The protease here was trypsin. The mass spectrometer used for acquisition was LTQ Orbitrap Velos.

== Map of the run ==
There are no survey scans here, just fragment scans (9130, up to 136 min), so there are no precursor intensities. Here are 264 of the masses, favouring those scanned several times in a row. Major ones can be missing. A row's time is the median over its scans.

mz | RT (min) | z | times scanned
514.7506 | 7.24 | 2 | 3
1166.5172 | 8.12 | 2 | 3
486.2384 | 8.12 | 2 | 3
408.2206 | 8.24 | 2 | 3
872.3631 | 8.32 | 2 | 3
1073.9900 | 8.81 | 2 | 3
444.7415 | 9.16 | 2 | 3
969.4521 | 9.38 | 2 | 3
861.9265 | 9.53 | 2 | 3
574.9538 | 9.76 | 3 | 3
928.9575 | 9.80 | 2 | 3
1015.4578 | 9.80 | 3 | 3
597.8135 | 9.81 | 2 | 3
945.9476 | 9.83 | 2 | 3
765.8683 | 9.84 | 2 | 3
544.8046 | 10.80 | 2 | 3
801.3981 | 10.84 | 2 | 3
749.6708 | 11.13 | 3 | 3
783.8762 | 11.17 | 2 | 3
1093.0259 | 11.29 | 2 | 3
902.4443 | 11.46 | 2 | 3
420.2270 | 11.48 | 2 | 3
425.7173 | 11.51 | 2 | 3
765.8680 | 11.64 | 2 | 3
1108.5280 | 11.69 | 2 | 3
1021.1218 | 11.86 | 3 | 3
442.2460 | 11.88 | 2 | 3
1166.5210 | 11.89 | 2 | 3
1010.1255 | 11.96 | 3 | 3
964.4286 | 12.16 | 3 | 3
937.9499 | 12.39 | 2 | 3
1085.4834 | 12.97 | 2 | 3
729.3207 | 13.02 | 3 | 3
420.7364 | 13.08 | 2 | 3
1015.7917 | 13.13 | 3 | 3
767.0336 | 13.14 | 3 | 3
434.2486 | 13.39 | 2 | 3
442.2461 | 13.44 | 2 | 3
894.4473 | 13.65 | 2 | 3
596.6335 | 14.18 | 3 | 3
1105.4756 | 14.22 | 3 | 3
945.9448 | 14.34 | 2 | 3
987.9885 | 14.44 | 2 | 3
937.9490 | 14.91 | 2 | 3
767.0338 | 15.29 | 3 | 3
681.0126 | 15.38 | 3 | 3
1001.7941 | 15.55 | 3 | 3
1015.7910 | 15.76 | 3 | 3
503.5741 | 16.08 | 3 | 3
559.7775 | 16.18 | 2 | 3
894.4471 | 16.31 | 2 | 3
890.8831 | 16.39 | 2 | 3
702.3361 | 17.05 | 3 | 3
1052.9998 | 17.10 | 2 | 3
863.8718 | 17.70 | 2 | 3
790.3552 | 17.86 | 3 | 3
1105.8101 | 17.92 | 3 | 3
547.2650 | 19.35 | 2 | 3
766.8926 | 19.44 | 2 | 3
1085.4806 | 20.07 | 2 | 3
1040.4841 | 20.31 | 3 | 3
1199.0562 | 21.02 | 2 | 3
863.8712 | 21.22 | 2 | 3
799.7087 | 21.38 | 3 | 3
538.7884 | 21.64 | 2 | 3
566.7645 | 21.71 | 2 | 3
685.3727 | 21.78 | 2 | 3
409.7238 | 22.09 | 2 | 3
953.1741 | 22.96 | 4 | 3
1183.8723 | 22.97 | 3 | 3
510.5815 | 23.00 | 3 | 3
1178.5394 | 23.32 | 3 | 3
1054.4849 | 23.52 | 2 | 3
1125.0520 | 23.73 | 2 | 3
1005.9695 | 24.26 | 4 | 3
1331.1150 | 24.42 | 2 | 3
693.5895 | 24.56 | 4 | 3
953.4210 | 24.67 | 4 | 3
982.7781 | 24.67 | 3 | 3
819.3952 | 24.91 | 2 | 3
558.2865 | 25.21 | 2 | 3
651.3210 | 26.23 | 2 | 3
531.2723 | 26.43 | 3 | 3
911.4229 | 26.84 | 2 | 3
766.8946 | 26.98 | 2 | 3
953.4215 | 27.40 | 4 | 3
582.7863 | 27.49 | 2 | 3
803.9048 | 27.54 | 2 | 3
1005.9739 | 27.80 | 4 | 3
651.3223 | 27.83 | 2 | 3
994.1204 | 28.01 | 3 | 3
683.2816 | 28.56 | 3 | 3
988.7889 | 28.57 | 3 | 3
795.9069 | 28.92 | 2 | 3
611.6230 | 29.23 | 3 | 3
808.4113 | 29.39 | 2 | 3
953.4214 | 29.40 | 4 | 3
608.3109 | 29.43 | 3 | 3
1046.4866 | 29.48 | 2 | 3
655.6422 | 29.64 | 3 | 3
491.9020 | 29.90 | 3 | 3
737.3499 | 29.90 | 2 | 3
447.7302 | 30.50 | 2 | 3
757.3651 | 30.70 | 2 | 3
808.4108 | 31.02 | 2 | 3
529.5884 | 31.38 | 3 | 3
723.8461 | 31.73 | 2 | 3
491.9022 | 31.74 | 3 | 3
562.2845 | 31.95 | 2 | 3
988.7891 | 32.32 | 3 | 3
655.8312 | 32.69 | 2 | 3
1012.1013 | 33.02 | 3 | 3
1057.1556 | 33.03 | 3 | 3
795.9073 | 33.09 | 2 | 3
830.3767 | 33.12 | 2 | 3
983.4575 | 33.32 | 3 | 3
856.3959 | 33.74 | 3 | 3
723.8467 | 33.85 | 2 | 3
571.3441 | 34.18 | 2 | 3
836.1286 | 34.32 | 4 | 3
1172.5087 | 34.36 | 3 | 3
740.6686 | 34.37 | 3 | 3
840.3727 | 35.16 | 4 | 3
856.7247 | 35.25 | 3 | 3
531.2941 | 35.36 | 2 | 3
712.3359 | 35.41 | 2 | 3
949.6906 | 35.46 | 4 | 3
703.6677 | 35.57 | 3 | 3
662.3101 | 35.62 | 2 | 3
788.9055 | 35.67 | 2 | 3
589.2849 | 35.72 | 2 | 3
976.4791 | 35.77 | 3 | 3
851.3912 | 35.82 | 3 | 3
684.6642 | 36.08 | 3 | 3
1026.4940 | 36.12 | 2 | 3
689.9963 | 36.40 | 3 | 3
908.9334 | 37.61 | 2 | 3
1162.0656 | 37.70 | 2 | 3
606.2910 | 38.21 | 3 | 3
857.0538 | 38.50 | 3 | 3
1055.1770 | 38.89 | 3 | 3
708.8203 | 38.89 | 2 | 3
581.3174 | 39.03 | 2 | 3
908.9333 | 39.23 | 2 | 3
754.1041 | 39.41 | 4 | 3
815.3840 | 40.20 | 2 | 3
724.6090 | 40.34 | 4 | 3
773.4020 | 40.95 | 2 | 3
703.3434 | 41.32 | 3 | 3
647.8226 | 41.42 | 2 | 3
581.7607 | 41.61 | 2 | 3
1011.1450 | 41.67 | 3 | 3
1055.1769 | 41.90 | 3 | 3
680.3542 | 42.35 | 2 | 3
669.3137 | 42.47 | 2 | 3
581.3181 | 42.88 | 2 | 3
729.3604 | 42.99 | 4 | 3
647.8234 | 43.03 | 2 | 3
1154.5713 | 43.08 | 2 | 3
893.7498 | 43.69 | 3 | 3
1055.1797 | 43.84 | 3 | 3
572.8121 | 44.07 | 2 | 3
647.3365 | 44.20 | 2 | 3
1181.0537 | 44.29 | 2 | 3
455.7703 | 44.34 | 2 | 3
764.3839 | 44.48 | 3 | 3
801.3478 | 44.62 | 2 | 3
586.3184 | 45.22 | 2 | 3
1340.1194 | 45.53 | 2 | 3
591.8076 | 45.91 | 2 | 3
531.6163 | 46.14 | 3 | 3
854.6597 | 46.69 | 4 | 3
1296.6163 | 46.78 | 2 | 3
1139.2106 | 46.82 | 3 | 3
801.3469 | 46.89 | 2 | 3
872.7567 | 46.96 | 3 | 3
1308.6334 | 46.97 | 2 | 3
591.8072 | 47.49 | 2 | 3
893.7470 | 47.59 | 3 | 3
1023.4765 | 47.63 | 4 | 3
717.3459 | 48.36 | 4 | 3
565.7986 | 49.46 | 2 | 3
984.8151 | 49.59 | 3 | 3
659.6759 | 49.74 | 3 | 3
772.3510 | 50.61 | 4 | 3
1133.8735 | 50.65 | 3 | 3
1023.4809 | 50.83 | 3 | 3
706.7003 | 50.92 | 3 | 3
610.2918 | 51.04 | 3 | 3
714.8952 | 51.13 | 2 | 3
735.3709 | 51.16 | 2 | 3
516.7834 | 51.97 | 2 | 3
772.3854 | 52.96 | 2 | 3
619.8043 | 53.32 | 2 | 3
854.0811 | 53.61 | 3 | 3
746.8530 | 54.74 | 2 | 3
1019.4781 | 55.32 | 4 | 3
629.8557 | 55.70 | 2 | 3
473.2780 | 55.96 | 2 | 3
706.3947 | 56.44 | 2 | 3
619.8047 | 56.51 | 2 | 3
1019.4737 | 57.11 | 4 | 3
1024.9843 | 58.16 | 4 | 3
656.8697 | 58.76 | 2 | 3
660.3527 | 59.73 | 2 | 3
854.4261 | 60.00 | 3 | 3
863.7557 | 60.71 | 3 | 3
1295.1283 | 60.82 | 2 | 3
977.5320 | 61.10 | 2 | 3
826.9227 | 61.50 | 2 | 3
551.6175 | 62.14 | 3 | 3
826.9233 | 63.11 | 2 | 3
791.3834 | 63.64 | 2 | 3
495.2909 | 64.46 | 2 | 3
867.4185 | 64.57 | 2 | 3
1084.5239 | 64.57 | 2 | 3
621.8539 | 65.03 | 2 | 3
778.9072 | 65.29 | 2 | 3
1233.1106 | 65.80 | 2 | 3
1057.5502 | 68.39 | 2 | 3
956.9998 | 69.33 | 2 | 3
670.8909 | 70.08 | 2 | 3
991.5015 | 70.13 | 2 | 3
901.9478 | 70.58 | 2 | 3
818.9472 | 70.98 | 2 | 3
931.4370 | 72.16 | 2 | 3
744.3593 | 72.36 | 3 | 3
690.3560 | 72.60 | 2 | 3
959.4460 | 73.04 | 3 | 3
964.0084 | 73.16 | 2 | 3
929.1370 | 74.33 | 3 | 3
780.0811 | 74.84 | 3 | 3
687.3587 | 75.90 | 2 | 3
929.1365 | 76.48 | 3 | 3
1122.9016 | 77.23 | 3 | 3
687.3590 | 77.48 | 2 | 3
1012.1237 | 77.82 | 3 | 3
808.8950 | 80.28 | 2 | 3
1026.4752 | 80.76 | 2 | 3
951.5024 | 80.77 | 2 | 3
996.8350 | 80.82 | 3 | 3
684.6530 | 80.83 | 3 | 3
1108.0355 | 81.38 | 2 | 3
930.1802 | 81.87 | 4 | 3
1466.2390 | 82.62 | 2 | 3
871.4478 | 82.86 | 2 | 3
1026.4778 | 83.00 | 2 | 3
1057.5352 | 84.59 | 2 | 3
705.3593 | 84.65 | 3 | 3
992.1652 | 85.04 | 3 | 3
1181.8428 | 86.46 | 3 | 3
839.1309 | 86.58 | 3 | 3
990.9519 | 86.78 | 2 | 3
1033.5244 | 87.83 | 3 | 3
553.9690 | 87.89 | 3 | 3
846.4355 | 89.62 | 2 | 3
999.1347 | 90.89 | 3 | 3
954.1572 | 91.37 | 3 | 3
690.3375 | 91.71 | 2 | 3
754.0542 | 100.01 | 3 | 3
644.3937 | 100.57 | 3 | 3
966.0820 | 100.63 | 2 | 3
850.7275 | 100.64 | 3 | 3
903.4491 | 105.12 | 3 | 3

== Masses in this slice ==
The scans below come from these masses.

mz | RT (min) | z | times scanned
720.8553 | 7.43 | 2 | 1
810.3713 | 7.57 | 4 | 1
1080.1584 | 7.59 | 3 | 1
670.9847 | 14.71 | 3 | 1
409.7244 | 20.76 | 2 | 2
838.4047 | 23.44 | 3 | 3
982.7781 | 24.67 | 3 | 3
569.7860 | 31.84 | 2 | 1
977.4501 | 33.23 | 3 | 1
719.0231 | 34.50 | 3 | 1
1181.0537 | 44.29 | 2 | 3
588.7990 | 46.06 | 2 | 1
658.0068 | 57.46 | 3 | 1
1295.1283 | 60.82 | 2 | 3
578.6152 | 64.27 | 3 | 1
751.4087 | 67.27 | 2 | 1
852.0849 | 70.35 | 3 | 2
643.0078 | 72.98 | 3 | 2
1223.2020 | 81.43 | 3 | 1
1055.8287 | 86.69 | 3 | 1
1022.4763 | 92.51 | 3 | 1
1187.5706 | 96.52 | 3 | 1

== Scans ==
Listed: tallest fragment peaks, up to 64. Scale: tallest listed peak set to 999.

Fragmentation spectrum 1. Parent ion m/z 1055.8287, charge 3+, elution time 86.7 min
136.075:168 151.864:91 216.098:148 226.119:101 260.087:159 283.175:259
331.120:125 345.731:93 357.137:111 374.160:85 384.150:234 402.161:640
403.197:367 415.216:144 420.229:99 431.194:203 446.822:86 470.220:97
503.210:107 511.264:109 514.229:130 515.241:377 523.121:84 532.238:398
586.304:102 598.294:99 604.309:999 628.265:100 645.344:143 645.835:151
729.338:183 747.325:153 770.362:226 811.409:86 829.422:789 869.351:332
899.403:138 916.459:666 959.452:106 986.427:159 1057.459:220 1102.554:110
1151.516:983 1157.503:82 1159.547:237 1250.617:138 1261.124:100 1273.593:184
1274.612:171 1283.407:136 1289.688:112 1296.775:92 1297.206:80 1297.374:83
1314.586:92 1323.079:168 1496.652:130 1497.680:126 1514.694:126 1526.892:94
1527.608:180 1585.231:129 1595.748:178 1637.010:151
Call: (pyro)-QGYVTNTGEISGSITC(cam)LQNGWSPQPSC(cam)IK
Estimated confidence: 0.90
Peak annotations:
m/z 420.229: y3
m/z 604.309: y5
m/z 829.422: y7
m/z 415.216: y7(2+)
m/z 916.459: y8
m/z 1102.554: y9
m/z 1159.547: y10
m/z 1273.593: y11
m/z 431.194: b4
m/z 532.238: b5
m/z 747.325: b7
m/z 403.197: y3-NH3
m/z 586.304: y5-H2O
m/z 811.409: y7-H2O
m/z 514.229: b5-H2O
m/z 628.265: b6-H2O
m/z 402.161: internal-NTGE
m/z 136.075: Imm-Y

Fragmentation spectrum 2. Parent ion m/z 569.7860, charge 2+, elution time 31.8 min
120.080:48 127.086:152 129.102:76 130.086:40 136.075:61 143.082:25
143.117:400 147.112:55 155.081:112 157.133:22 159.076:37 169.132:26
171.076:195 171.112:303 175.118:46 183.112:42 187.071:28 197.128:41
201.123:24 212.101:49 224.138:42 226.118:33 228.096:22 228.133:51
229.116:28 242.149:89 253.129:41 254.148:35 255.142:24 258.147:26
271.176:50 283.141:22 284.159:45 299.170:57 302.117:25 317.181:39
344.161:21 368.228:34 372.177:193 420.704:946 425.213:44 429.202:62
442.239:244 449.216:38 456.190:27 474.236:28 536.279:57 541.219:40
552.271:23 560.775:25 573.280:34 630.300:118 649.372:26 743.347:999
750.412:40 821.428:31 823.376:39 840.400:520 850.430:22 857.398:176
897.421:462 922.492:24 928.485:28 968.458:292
Call: GLAGPP(ox)GMP(ox)GPR
Estimated confidence: 0.70
Competing matches: something else (prob. 0.30)
Peak annotations:
m/z 175.118: y1
m/z 442.239: y4
m/z 573.280: y5
m/z 630.300: y6
m/z 743.347: y7
m/z 372.177: y7(2+)
m/z 840.400: y8
m/z 420.704: y8(2+)
m/z 897.421: y9
m/z 449.216: y9(2+)
m/z 968.458: y10
m/z 171.112: b2
m/z 242.149: b3
m/z 299.170: b4
m/z 255.142: y2-NH3
m/z 425.213: y4-NH3
m/z 823.376: y8-NH3
m/z 224.138: b3-H2O
m/z 143.117: a2
m/z 271.176: a4
m/z 560.775: precursor-H2O(2+)
m/z 127.086: internal-GP-CO
m/z 143.082: internal-P(ox)G-CO
m/z 155.081: internal-GP
m/z 171.076: internal-P(ox)G
m/z 226.118: internal-AGP
m/z 302.117: internal-P(ox)GM

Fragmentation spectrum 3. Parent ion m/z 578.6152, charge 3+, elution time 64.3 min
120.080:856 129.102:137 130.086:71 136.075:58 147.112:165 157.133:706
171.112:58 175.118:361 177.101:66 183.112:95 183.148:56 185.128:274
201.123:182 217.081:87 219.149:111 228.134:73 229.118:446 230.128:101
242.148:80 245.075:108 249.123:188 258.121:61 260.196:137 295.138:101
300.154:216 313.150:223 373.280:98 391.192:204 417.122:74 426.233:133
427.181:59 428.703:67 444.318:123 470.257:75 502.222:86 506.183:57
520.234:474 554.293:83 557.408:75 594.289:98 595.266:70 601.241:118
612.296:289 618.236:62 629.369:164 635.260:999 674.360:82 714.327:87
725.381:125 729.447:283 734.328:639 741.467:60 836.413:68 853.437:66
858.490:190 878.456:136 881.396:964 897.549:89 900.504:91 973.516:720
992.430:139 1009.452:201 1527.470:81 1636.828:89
Call: LDAPTNLQFVN(deam)ETDR
Estimated confidence: 0.99
Peak annotations:
m/z 175.118: y1
m/z 391.192: y3
m/z 520.234: y4
m/z 635.260: y5
m/z 734.328: y6
m/z 881.396: y7
m/z 1009.452: y8
m/z 229.118: b2
m/z 300.154: b3
m/z 612.296: b6
m/z 725.381: b7
m/z 853.437: b8
m/z 502.222: y4-H2O
m/z 618.236: y5-NH3
m/z 992.430: y8-NH3
m/z 594.289: b6-H2O
m/z 595.266: b6-NH3
m/z 836.413: b8-NH3
m/z 201.123: a2
m/z 217.081: internal-TD
m/z 228.134: internal-NL
m/z 242.148: internal-LQ
m/z 245.075: internal-N(deam)E
m/z 295.138: internal-PTN-H2O
m/z 313.150: internal-PTN
m/z 426.233: internal-PTNL
m/z 554.293: internal-PTNLQ
m/z 120.080: Imm-F

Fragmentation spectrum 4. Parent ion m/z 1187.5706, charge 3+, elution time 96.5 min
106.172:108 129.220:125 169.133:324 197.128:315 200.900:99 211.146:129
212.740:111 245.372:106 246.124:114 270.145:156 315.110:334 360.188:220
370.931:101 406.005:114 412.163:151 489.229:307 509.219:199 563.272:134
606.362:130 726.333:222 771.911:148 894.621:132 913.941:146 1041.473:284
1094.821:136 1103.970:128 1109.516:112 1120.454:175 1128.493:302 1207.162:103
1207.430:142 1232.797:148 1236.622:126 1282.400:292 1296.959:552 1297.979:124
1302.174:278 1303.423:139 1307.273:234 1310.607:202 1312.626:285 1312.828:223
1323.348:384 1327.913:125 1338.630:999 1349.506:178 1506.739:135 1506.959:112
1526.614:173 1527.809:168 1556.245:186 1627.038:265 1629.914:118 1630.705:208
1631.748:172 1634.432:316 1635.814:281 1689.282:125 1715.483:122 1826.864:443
Call: C(cam)GPPPPIDNGDITSLSLPVYEPLSSVEYQC(cam)QK
Estimated confidence: 0.90
Peak annotations:
m/z 726.333: y5
m/z 1041.473: y8
m/z 1128.493: y9
m/z 1338.630: y11
m/z 1826.864: y15
m/z 913.941: y15(2+)
m/z 315.110: b3
m/z 412.163: b4
m/z 509.219: b5
m/z 1120.454: b11
m/z 360.188: internal-PVY

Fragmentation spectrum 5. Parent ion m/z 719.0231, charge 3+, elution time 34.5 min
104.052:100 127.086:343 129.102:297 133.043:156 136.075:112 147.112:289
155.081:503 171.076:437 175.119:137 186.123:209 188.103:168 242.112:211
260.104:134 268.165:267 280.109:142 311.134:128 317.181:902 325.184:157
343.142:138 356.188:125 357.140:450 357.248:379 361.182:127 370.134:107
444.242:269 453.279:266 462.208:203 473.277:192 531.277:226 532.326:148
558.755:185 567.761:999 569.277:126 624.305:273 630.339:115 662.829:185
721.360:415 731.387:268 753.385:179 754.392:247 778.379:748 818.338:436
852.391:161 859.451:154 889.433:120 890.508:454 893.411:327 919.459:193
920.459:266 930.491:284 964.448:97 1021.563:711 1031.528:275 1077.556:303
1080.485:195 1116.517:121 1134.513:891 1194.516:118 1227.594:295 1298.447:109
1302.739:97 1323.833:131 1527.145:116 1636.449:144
Call: GPLGKPGLP(ox)GMP(ox)GADGPP(ox)GHP(ox)GK
Estimated confidence: 0.50
Competing matches: GPLGKP(ox)GLPGMP(ox)GADGPP(ox)GHP(ox)GK (prob. 0.25); something else (prob. 0.25)
Peak annotations for the first candidate:
m/z 147.112: y1
m/z 317.181: y3
m/z 624.305: y6
m/z 721.360: y7
m/z 361.182: y7(2+)
m/z 778.379: y8
m/z 893.411: y9
m/z 964.448: y10
m/z 1134.513: y12
m/z 567.761: y12(2+)
m/z 155.081: b2
m/z 268.165: b3
m/z 325.184: b4
m/z 453.279: b5
m/z 890.508: b10
m/z 129.102: y1-H2O
m/z 186.123: y2-H2O
m/z 1116.517: y12-H2O
m/z 558.755: y12-H2O(2+)
m/z 532.326: b6-H2O
m/z 127.086: a2
m/z 171.076: internal-P(ox)G
m/z 242.112: internal-P(ox)GA
m/z 357.140: internal-P(ox)GAD
m/z 569.277: internal-PGLP(ox)GM
m/z 104.052: Imm-M

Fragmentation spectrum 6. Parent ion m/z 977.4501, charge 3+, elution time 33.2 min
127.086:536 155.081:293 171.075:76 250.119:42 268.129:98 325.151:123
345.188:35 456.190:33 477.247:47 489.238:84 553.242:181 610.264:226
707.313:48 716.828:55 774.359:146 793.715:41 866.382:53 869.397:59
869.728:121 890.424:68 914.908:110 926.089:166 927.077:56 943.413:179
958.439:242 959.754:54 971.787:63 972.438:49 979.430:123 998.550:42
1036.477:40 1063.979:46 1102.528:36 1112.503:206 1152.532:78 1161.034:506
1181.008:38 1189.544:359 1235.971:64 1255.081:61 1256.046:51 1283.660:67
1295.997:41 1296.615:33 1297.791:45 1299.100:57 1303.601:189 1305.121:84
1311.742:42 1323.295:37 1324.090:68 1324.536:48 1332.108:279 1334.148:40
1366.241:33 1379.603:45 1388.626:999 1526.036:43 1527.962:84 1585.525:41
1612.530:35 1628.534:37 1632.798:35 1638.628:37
Call: GPP(ox)GPMGPPGLAGPP(ox)GESGREGSP(ox)GAEGSP(ox)GR
Estimated confidence: 0.40
Competing matches: something else (prob. 0.60)
Peak annotations:
m/z 345.188: y3
m/z 489.238: y5
m/z 716.828: y15(2+)
m/z 866.382: y18(2+)
m/z 914.908: y19(2+)
m/z 943.413: y20(2+)
m/z 1063.979: y23(2+)
m/z 1112.503: y24(2+)
m/z 1161.034: y25(2+)
m/z 1189.544: y26(2+)
m/z 1255.081: y27(2+)
m/z 1303.601: y28(2+)
m/z 1332.108: y29(2+)
m/z 1388.626: y30(2+)
m/z 926.089: y30(3+)
m/z 958.439: y31(3+)
m/z 155.081: b2
m/z 268.129: b3
m/z 325.151: b4
m/z 553.242: b6
m/z 610.264: b7
m/z 707.313: b8
m/z 1102.528: b13
m/z 1036.477: b23(2+)
m/z 1152.532: y25-NH3(2+)
m/z 1379.603: y30-H2O(2+)
m/z 250.119: b3-H2O
m/z 127.086: a2
m/z 971.787: precursor-NH3(3+)
m/z 171.075: internal-P(ox)G
m/z 456.190: internal-P(ox)GPMG

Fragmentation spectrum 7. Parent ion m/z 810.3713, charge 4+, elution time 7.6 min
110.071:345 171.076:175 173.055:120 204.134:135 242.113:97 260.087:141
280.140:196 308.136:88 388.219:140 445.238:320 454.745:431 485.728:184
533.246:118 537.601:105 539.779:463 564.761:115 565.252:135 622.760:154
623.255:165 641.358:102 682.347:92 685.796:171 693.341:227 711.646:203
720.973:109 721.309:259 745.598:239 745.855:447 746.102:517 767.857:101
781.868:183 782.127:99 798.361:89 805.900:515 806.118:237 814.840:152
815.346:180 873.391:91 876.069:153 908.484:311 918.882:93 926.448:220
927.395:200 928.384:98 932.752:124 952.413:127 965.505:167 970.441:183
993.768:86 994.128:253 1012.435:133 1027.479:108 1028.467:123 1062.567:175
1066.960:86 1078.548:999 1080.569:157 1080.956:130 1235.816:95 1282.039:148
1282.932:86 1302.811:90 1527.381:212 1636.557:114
Call: DGSP(ox)GGKGDRGENGSP(ox)GAPGAP(ox)GHP(ox)GPP(ox)GPVGPSGK
Estimated confidence: 0.35
Competing matches: something else (prob. 0.65)
Peak annotations:
m/z 204.134: y2
m/z 388.219: y4
m/z 445.238: y5
m/z 641.358: y7
m/z 908.484: y10
m/z 454.745: y10(2+)
m/z 965.505: y11
m/z 1078.548: y12
m/z 539.779: y12(2+)
m/z 693.341: y15(2+)
m/z 805.900: y18(2+)
m/z 537.601: y18(3+)
m/z 926.448: y21(2+)
m/z 745.598: y33(4+)
m/z 173.055: b2
m/z 260.087: b3
m/z 308.136: b7(2+)
m/z 565.252: b12(2+)
m/z 814.840: b18(2+)
m/z 927.395: b21(2+)
m/z 1012.435: b23(2+)
m/z 1080.956: b24(2+)
m/z 720.973: b24(3+)
m/z 918.882: b21-NH3(2+)
m/z 806.118: precursor-NH3(4+)
m/z 171.076: internal-P(ox)G
m/z 242.113: internal-P(ox)GA
m/z 533.246: internal-PGAP(ox)GH
m/z 110.071: Imm-H
m/z 721.309: b24(3+) 13C
m/z 745.855: y33(4+) 13C
m/z 746.102: y33(4+) 13C2
m/z 815.346: b18(2+) 13C

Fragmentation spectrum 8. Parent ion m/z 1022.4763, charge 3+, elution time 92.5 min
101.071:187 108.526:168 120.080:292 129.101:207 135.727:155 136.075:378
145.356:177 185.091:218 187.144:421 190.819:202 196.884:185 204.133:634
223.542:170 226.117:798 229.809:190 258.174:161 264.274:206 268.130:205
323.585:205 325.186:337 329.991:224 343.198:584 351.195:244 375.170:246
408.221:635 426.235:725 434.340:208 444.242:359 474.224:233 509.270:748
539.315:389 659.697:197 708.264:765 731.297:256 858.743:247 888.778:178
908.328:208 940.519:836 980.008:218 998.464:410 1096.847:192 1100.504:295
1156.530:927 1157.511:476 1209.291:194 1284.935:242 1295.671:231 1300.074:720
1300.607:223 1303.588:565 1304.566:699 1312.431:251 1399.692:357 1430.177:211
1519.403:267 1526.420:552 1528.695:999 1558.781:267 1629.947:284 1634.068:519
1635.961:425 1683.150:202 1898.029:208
Call: TIQTIC(cam)LPSMYNDPQFGTSC(cam)EITGFGK
Estimated confidence: 0.90
Peak annotations:
m/z 204.133: y2
m/z 408.221: y4
m/z 509.270: y5
m/z 998.464: y9
m/z 1156.530: y11
m/z 1303.588: y12
m/z 1528.695: y14
m/z 343.198: b3
m/z 444.242: b4
m/z 129.101: y1-H2O
m/z 325.186: b3-H2O
m/z 426.235: b4-H2O
m/z 539.315: b5-H2O
m/z 187.144: a2
m/z 375.170: internal-TIC(cam)
m/z 708.264: internal-PSMYND
m/z 101.071: Imm-Q
m/z 120.080: Imm-F
m/z 136.075: Imm-Y

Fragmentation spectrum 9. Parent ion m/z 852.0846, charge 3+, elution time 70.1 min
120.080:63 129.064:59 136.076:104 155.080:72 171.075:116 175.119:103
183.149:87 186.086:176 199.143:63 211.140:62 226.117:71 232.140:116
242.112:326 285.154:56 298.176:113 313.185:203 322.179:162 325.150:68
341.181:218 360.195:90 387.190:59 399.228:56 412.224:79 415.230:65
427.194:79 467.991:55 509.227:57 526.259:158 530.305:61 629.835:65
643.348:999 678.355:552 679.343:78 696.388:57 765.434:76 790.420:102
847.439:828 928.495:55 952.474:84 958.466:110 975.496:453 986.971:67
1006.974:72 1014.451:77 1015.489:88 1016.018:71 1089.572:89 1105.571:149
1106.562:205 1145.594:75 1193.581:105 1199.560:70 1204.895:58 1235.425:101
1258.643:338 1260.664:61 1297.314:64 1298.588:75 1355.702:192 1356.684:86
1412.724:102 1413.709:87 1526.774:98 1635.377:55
Call: GQP(ox)GAVGPQGYNGPP(ox)GLQGFP(ox)GLQGR
Estimated confidence: 0.70
Competing matches: something else (prob. 0.30)
Peak annotations:
m/z 175.119: y1
m/z 232.140: y2
m/z 360.195: y3
m/z 530.305: y5
m/z 643.348: y6
m/z 322.179: y6(2+)
m/z 790.420: y7
m/z 847.439: y8
m/z 975.496: y9
m/z 1145.594: y11
m/z 1258.643: y12
m/z 629.835: y12(2+)
m/z 1355.702: y13
m/z 678.355: y13(2+)
m/z 1412.724: y14
m/z 1526.774: y15
m/z 186.086: b2
m/z 427.194: b5
m/z 526.259: b6
m/z 1199.560: b13
m/z 958.466: y9-NH3
m/z 509.227: b6-NH3
m/z 129.064: internal-GA
m/z 155.080: internal-GP
m/z 171.075: internal-P(ox)G
m/z 226.117: internal-PQ
m/z 242.112: internal-QP(ox)
m/z 285.154: internal-GAVG
m/z 325.150: internal-GPP(ox)G
m/z 341.181: internal-P(ox)GAV
m/z 120.080: Imm-F
m/z 136.076: Imm-Y

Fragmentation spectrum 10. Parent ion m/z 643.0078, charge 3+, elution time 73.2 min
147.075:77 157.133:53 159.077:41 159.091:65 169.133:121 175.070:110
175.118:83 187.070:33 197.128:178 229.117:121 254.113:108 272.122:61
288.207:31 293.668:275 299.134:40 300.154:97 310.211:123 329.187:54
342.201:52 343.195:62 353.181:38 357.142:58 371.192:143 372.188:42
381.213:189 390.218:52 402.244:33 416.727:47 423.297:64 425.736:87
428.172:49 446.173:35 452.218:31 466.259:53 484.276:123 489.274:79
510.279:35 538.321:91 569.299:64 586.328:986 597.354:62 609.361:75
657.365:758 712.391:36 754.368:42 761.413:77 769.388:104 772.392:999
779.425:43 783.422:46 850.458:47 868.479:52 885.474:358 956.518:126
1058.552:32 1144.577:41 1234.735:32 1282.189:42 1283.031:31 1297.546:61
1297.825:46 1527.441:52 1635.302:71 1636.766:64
Call: SSPVIIDASTAIDAPSNLR
Estimated confidence: 0.99
Peak annotations:
m/z 175.118: y1
m/z 402.244: y3
m/z 489.274: y4
m/z 586.328: y5
m/z 293.668: y5(2+)
m/z 657.365: y6
m/z 329.187: y6(2+)
m/z 772.392: y7
m/z 885.474: y8
m/z 956.518: y9
m/z 175.070: b2
m/z 272.122: b3
m/z 371.192: b4
m/z 484.276: b5
m/z 597.354: b6
m/z 712.391: b7
m/z 783.422: b8
m/z 569.299: y5-NH3
m/z 254.113: b3-H2O
m/z 353.181: b4-H2O
m/z 466.259: b5-H2O
m/z 147.075: a2
m/z 343.195: a4
m/z 159.077: internal-AS
m/z 169.133: internal-PV-CO
m/z 187.070: internal-DA
m/z 197.128: internal-PV
m/z 229.117: internal-ID
m/z 299.134: internal-PSN
m/z 300.154: internal-IDA
m/z 310.211: internal-PVI
m/z 342.201: internal-IID
m/z 423.297: internal-PVII
m/z 538.321: internal-PVIID
m/z 609.361: internal-PVIIDA

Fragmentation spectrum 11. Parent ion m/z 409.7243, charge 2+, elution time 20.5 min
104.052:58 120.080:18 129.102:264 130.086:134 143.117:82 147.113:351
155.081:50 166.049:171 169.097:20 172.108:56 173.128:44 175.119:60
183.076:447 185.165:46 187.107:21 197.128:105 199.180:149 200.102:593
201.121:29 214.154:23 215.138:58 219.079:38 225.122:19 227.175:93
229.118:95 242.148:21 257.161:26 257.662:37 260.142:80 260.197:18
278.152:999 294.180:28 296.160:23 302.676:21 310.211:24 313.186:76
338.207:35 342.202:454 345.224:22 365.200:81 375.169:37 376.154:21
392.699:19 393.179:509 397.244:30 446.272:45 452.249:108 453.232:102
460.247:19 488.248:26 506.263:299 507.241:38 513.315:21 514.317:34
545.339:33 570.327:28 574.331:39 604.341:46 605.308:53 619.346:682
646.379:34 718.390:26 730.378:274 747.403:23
Call: AQLIDMK
Estimated confidence: 0.99
Peak annotations:
m/z 147.113: y1
m/z 278.152: y2
m/z 393.179: y3
m/z 506.263: y4
m/z 619.346: y5
m/z 747.403: y6
m/z 200.102: b2
m/z 313.186: b3
m/z 129.102: y1-H2O
m/z 130.086: y1-NH3
m/z 260.142: y2-H2O
m/z 375.169: y3-H2O
m/z 376.154: y3-NH3
m/z 488.248: y4-H2O
m/z 730.378: y6-NH3
m/z 365.200: y6-H2O(2+)
m/z 183.076: b2-NH3
m/z 296.160: b3-NH3
m/z 172.108: a2
m/z 199.180: internal-LI-CO
m/z 201.121: internal-ID-CO
m/z 214.154: internal-QL-CO
m/z 227.175: internal-LI
m/z 229.118: internal-ID
m/z 242.148: internal-QL
m/z 342.202: internal-LID
m/z 104.052: Imm-M

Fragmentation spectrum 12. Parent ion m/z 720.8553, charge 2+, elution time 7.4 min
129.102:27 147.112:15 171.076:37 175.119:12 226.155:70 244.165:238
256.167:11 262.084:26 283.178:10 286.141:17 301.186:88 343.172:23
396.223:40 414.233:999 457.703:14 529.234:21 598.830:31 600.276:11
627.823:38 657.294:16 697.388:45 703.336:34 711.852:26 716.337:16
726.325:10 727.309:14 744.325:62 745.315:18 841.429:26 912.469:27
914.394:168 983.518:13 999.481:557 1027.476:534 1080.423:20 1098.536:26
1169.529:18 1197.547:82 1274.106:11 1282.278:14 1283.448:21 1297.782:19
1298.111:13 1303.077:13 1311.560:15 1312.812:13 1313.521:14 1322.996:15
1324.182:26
Call: GERGEAGSP(ox)GIP(ox)GPK
Estimated confidence: 0.75
Competing matches: something else (prob. 0.25)
Peak annotations:
m/z 147.112: y1
m/z 244.165: y2
m/z 301.186: y3
m/z 414.233: y4
m/z 697.388: y7
m/z 912.469: y10
m/z 1098.536: y12
m/z 627.823: y13(2+)
m/z 343.172: b3
m/z 529.234: b5
m/z 600.276: b6
m/z 657.294: b7
m/z 744.325: b8
m/z 914.394: b10
m/z 457.703: b10(2+)
m/z 1027.476: b11
m/z 1197.547: b13
m/z 129.102: y1-H2O
m/z 226.155: y2-H2O
m/z 396.223: y4-H2O
m/z 999.481: a11
m/z 711.852: precursor-H2O(2+)
m/z 171.076: internal-P(ox)G

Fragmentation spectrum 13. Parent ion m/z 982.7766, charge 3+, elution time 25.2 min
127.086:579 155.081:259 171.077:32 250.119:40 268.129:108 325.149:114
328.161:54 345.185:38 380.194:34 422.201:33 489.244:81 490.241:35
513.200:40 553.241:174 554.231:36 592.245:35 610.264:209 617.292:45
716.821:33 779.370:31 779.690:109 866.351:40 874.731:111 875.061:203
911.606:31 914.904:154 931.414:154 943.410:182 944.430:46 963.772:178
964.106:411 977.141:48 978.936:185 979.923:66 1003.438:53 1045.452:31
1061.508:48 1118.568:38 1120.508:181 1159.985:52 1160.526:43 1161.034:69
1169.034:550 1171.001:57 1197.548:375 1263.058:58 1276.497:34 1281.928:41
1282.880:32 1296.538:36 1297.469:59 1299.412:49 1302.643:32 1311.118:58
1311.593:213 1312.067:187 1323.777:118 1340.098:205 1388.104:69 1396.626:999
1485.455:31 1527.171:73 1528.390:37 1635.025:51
Call: GPP(ox)GPMGPP(ox)GLAGPP(ox)GESGREGSP(ox)GAEGSP(ox)GR
Estimated confidence: 0.35
Competing matches: something else (prob. 0.65)
Peak annotations:
m/z 345.185: y3
m/z 489.244: y5
m/z 1003.438: y11
m/z 716.821: y15(2+)
m/z 914.904: y19(2+)
m/z 943.410: y20(2+)
m/z 978.936: y21(2+)
m/z 1120.508: y24(2+)
m/z 1169.034: y25(2+)
m/z 1197.548: y26(2+)
m/z 1263.058: y27(2+)
m/z 1311.593: y28(2+)
m/z 1340.098: y29(2+)
m/z 1396.626: y30(2+)
m/z 931.414: y30(3+)
m/z 963.772: y31(3+)
m/z 155.081: b2
m/z 268.129: b3
m/z 325.149: b4
m/z 422.201: b5
m/z 553.241: b6
m/z 610.264: b7
m/z 1061.508: b12
m/z 328.161: y3-NH3
m/z 1160.526: y25-NH3(2+)
m/z 1388.104: y30-NH3(2+)
m/z 250.119: b3-H2O
m/z 592.245: b7-H2O
m/z 127.086: a2
m/z 171.077: internal-P(ox)G
m/z 964.106: y31(3+) 13C
m/z 1161.034: y25-NH3(2+) 13C

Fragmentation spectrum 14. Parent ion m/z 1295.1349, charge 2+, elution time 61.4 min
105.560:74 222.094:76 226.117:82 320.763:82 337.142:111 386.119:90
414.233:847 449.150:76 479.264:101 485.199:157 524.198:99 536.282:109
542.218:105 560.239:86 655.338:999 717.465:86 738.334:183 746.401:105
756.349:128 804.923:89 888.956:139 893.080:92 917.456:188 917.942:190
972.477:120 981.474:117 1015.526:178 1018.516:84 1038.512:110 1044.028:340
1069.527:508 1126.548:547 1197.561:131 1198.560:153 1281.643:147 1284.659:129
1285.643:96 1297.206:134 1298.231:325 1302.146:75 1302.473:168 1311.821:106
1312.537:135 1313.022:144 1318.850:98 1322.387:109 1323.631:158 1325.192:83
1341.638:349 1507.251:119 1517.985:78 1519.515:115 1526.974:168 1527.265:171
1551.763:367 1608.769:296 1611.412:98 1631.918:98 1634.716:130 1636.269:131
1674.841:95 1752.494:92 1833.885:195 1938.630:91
Call: GSDGSVGPVGPAGPIGSAGPP(ox)GFP(ox)GAP(ox)GPK
Estimated confidence: 0.35
Competing matches: something else (prob. 0.65)
Peak annotations:
m/z 414.233: y4
m/z 655.338: y7
m/z 972.477: y10
m/z 1069.527: y11
m/z 1126.548: y12
m/z 1341.638: y15
m/z 1551.763: y17
m/z 917.456: y21(2+)
m/z 1015.526: y23(2+)
m/z 1044.028: y24(2+)
m/z 756.349: b9
m/z 1323.631: y15-H2O
m/z 485.199: b6-H2O
m/z 542.218: b7-H2O
m/z 738.334: b9-H2O
m/z 226.117: internal-GPA

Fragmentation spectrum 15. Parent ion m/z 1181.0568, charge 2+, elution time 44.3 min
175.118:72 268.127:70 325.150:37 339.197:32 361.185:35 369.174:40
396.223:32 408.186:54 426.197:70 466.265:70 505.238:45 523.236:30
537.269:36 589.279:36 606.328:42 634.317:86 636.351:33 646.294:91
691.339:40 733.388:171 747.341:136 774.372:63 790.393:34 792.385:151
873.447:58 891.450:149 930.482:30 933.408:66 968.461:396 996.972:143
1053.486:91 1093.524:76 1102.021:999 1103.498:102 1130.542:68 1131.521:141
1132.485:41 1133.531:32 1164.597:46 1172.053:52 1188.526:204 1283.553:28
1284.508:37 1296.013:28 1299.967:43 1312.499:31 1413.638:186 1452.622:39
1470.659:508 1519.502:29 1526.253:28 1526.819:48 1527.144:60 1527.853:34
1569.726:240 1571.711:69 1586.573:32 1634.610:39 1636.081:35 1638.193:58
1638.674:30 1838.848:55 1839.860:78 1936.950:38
Call: TGPP(ox)GPP(ox)GVVGPQGPTGETGPMGER
Estimated confidence: 0.75
Competing matches: something else (prob. 0.25)
Peak annotations:
m/z 175.118: y1
m/z 361.185: y3
m/z 589.279: y5
m/z 646.294: y6
m/z 747.341: y7
m/z 933.408: y9
m/z 1188.526: y12
m/z 1413.638: y14
m/z 1470.659: y15
m/z 1569.726: y16
m/z 1838.848: y19
m/z 968.461: y20(2+)
m/z 996.972: y21(2+)
m/z 1053.486: y22(2+)
m/z 1102.021: y23(2+)
m/z 1130.542: y24(2+)
m/z 369.174: b4
m/z 426.197: b5
m/z 792.385: b9
m/z 891.450: b10
m/z 408.186: b5-H2O
m/z 505.238: b6-H2O
m/z 774.372: b9-H2O
m/z 873.447: b10-H2O
m/z 1172.053: precursor-H2O(2+)
m/z 268.127: internal-GPP(ox)
m/z 325.150: internal-GPP(ox)G
m/z 466.265: internal-PP(ox)GVV
m/z 1839.860: y19 13C

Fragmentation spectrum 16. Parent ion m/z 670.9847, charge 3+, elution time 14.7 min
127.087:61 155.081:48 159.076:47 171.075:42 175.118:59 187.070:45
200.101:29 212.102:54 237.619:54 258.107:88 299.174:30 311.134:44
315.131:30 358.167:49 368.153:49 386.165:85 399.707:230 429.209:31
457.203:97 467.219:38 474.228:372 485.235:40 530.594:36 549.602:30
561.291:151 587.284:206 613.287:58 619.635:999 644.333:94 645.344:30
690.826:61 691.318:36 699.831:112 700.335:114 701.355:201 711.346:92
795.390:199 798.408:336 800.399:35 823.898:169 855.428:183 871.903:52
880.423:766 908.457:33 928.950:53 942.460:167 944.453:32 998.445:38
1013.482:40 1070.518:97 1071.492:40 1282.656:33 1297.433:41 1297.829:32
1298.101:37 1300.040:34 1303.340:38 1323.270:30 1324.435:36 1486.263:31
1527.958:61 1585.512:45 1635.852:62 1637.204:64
Call: GEAGAVGAP(ox)GSAGASGPGGLP(ox)GER
Estimated confidence: 0.70
Competing matches: something else (prob. 0.30)
Peak annotations:
m/z 175.118: y1
m/z 474.228: y4
m/z 237.619: y4(2+)
m/z 644.333: y6
m/z 701.355: y7
m/z 798.408: y8
m/z 399.707: y8(2+)
m/z 855.428: y9
m/z 942.460: y10
m/z 1070.518: y12
m/z 699.831: y16(2+)
m/z 187.070: b2
m/z 258.107: b3
m/z 315.131: b4
m/z 386.165: b5
m/z 485.235: b6
m/z 613.287: b8
m/z 998.445: b13
m/z 457.203: y4-NH3
m/z 690.826: y16-H2O(2+)
m/z 691.318: y16-NH3(2+)
m/z 368.153: b5-H2O
m/z 467.219: b6-H2O
m/z 159.076: a2
m/z 358.167: a5
m/z 127.087: internal-GP-CO
m/z 155.081: internal-GP
m/z 171.075: internal-P(ox)G
m/z 200.101: internal-AGA
m/z 212.102: internal-GPG
m/z 700.335: y16(2+) 13C

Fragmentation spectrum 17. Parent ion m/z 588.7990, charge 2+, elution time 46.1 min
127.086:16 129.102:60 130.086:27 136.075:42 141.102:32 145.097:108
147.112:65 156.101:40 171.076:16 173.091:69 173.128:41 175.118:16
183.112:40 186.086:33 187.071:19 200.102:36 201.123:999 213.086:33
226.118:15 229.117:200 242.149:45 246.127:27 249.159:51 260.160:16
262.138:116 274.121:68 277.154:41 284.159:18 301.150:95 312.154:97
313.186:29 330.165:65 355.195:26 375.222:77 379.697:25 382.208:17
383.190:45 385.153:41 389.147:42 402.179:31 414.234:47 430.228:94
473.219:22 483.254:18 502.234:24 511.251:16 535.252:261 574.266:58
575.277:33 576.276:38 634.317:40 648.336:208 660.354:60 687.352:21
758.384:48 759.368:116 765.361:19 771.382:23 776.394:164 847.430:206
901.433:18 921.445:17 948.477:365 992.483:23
Call: N(deam)ITAQIC(cam)IDK
Estimated confidence: 0.99
Peak annotations:
m/z 147.112: y1
m/z 262.138: y2
m/z 375.222: y3
m/z 535.252: y4
m/z 648.336: y5
m/z 776.394: y6
m/z 847.430: y7
m/z 948.477: y8
m/z 229.117: b2
m/z 330.165: b3
m/z 129.102: y1-H2O
m/z 130.086: y1-NH3
m/z 758.384: y6-H2O
m/z 759.368: y6-NH3
m/z 379.697: y6-H2O(2+)
m/z 312.154: b3-H2O
m/z 383.190: b4-H2O
m/z 511.251: b5-H2O
m/z 201.123: a2
m/z 145.097: internal-TA-CO
m/z 173.091: internal-TA
m/z 200.102: internal-AQ
m/z 242.149: internal-QI
m/z 246.127: internal-IC(cam)-CO
m/z 274.121: internal-IC(cam)
m/z 301.150: internal-TAQ
m/z 313.186: internal-AQI
m/z 389.147: internal-C(cam)ID
m/z 402.179: internal-QIC(cam)
m/z 414.234: internal-ITAQ
m/z 473.219: internal-AQIC(cam)
m/z 502.234: internal-IC(cam)ID

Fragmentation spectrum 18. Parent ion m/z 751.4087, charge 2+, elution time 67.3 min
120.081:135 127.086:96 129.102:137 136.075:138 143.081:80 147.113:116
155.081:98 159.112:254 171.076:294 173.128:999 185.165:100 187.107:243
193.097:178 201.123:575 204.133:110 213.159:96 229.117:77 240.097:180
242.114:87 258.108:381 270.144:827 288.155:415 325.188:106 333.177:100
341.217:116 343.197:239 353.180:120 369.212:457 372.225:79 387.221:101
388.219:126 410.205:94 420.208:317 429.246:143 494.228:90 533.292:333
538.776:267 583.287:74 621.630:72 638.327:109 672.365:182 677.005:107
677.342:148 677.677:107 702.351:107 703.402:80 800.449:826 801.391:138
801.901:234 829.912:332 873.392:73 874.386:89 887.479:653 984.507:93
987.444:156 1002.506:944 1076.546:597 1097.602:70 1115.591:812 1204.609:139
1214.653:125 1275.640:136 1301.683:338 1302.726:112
Call: SISVIDSPGILSGEK
Estimated confidence: 0.99
Peak annotations:
m/z 147.113: y1
m/z 333.177: y3
m/z 420.208: y4
m/z 533.292: y5
m/z 703.402: y7
m/z 800.449: y8
m/z 887.479: y9
m/z 1002.506: y10
m/z 1115.591: y11
m/z 1214.653: y12
m/z 1301.683: y13
m/z 201.123: b2
m/z 288.155: b3
m/z 387.221: b4
m/z 129.102: y1-H2O
m/z 343.197: y7-H2O(2+)
m/z 270.144: b3-H2O
m/z 369.212: b4-H2O
m/z 173.128: a2
m/z 127.086: internal-PG-CO
m/z 155.081: internal-PG
m/z 159.112: internal-SV-CO
m/z 185.165: internal-VI-CO
m/z 187.107: internal-SV
m/z 213.159: internal-VI
m/z 229.117: internal-ID
m/z 242.114: internal-SPG

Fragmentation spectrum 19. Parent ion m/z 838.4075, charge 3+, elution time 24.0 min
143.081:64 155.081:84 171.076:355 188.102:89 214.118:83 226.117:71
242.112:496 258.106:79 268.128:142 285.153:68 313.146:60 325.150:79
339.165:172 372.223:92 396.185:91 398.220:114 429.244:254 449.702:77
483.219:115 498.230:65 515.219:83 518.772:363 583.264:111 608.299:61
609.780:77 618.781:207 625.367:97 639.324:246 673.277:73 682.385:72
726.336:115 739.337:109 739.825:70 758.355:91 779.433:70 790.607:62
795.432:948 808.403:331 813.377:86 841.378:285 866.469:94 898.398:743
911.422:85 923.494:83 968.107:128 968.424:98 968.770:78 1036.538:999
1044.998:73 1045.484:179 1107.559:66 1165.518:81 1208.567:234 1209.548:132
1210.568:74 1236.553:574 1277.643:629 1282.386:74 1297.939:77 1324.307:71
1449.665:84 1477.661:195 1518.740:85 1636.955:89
Call: TKC(cam)FEMTIPQFQNFYRQFK
Estimated confidence: 0.30
Competing matches: PM(ox)LVC(cam)SSAVGTWSYSQQRRQR (prob. 0.05); something else (prob. 0.65)
Peak annotations for the first candidate:
m/z 1277.643: y9
m/z 639.324: y9(2+)
m/z 449.702: b7(2+)
m/z 1236.553: b10
m/z 618.781: b10(2+)
m/z 813.377: b13(2+)
m/z 968.424: b15(2+)
m/z 609.780: b10-H2O(2+)

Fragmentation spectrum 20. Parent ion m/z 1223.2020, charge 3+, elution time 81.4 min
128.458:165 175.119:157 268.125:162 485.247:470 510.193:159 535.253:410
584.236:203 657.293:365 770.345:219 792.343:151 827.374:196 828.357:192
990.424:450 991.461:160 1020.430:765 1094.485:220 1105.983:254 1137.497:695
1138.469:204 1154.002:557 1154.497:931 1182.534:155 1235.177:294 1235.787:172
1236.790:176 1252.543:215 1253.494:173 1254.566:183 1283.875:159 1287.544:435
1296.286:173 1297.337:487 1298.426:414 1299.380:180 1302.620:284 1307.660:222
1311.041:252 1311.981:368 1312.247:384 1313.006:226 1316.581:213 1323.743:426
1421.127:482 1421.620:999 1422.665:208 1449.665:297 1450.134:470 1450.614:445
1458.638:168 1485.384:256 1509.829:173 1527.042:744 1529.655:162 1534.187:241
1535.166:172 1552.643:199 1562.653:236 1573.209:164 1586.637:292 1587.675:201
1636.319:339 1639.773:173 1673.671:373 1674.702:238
Call: GSQGSQGPAGPP(ox)GPP(ox)GPP(ox)GPP(ox)GVSGGGYDFGFEGDFYR
Estimated confidence: 0.30
Competing matches: something else (prob. 0.70)
Peak annotations:
m/z 175.119: y1
m/z 485.247: y3
m/z 657.293: y5
m/z 990.424: y8
m/z 1137.497: y9
m/z 1252.543: y10
m/z 1529.655: y13
m/z 1586.637: y14
m/z 1673.671: y15
m/z 1020.430: y19(2+)
m/z 1154.002: y22(2+)
m/z 1182.534: y23(2+)
m/z 1287.544: y25(2+)
m/z 1421.127: y28(2+)
m/z 1449.665: y29(2+)
m/z 770.345: b9
m/z 827.374: b10
m/z 1094.485: b13
m/z 1458.638: b17
m/z 828.357: y15-H2O(2+)
m/z 584.236: b7-H2O
m/z 535.253: internal-PP(ox)GPP(ox)G
m/z 1154.497: y22(2+) 13C
m/z 1421.620: y28(2+) 13C

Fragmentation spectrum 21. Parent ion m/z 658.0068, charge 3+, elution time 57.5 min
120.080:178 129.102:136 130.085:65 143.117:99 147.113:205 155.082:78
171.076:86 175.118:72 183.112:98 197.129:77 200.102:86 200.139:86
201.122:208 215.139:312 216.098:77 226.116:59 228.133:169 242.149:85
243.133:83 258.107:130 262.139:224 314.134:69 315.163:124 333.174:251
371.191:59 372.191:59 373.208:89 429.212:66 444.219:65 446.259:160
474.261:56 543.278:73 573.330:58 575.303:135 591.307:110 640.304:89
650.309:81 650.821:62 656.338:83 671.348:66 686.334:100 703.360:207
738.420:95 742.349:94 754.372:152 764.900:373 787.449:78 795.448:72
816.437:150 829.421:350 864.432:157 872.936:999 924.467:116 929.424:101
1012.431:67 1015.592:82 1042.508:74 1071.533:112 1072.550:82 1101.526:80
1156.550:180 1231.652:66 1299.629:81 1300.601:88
Call: GGLSEARPATSEIQEIADK
Estimated confidence: 0.90
Peak annotations:
m/z 147.113: y1
m/z 262.139: y2
m/z 333.174: y3
m/z 446.259: y4
m/z 575.303: y5
m/z 703.360: y6
m/z 816.437: y7
m/z 764.900: y14(2+)
m/z 829.421: y15(2+)
m/z 872.936: y16(2+)
m/z 228.133: b3
m/z 315.163: b4
m/z 671.348: b7
m/z 1156.550: b12
m/z 129.102: y1-H2O
m/z 130.085: y1-NH3
m/z 686.334: y6-NH3
m/z 864.432: y16-NH3(2+)
m/z 200.139: a3
m/z 183.112: internal-LS-H2O
m/z 201.122: internal-LS
m/z 215.139: internal-EI-CO
m/z 242.149: internal-IQ
m/z 243.133: internal-EI
m/z 258.107: internal-QE
m/z 371.191: internal-EIQ
m/z 444.219: internal-SEAR

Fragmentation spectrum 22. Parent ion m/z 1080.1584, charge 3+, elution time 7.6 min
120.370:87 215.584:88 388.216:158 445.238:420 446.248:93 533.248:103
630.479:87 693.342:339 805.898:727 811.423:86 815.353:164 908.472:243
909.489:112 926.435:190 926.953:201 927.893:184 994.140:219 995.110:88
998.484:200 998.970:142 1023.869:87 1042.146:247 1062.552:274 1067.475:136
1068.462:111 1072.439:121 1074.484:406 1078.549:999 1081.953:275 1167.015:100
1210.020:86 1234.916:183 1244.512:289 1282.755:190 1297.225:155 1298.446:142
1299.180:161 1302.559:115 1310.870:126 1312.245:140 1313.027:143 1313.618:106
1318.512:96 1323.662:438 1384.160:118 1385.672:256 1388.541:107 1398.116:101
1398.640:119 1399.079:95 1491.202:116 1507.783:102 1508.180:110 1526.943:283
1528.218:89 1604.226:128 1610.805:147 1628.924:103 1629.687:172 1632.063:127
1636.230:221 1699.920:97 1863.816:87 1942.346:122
Call: DGSP(ox)GGKGDRGENGSP(ox)GAPGAP(ox)GHP(ox)GPP(ox)GPVGPSGK
Estimated confidence: 0.25
Competing matches: something else (prob. 0.75)
Peak annotations:
m/z 388.216: y4
m/z 445.238: y5
m/z 811.423: y9
m/z 908.472: y10
m/z 1078.549: y12
m/z 1385.672: y15
m/z 693.342: y15(2+)
m/z 1610.805: y18
m/z 805.898: y18(2+)
m/z 926.435: y21(2+)
m/z 998.484: y23(2+)
m/z 1072.439: b24-NH3(2+)
m/z 1074.484: precursor-NH3(3+)
m/z 533.248: internal-PGAP(ox)GH

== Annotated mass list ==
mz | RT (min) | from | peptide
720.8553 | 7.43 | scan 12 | GERGEAGSP(ox)GIP(ox)GPK (uncertain)
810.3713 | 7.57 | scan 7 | DGSP(ox)GGKGDRGENGSP(ox)GAPGAP(ox)GHP(ox)GPP(ox)GPVGPSGK (only a guess)
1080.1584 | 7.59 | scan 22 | DGSP(ox)GGKGDRGENGSP(ox)GAPGAP(ox)GHP(ox)GPP(ox)GPVGPSGK (only a guess)
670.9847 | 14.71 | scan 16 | GEAGAVGAP(ox)GSAGASGPGGLP(ox)GER (uncertain)
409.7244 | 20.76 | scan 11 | AQLIDMK
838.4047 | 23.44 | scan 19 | TKC(cam)FEMTIPQFQNFYRQFK (only a guess)
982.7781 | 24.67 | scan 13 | GPP(ox)GPMGPP(ox)GLAGPP(ox)GESGREGSP(ox)GAEGSP(ox)GR (only a guess)
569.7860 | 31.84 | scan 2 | GLAGPP(ox)GMP(ox)GPR (uncertain)
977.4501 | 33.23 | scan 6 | GPP(ox)GPMGPPGLAGPP(ox)GESGREGSP(ox)GAEGSP(ox)GR (only a guess)
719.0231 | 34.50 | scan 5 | GPLGKPGLP(ox)GMP(ox)GADGPP(ox)GHP(ox)GK (only a guess)
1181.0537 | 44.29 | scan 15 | TGPP(ox)GPP(ox)GVVGPQGPTGETGPMGER (uncertain)
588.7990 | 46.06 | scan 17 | N(deam)ITAQIC(cam)IDK
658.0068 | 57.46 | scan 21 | GGLSEARPATSEIQEIADK
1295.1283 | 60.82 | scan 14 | GSDGSVGPVGPAGPIGSAGPP(ox)GFP(ox)GAP(ox)GPK (only a guess)
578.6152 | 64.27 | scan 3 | LDAPTNLQFVN(deam)ETDR
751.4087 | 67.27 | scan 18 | SISVIDSPGILSGEK
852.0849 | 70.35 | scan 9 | GQP(ox)GAVGPQGYNGPP(ox)GLQGFP(ox)GLQGR (uncertain)
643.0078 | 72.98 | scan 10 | SSPVIIDASTAIDAPSNLR
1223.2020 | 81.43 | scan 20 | GSQGSQGPAGPP(ox)GPP(ox)GPP(ox)GPP(ox)GVSGGGYDFGFEGDFYR (only a guess)
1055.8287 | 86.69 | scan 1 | (pyro)-QGYVTNTGEISGSITC(cam)LQNGWSPQPSC(cam)IK
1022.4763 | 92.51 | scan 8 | TIQTIC(cam)LPSMYNDPQFGTSC(cam)EITGFGK
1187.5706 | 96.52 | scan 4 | C(cam)GPPPPIDNGDITSLSLPVYEPLSSVEYQC(cam)QK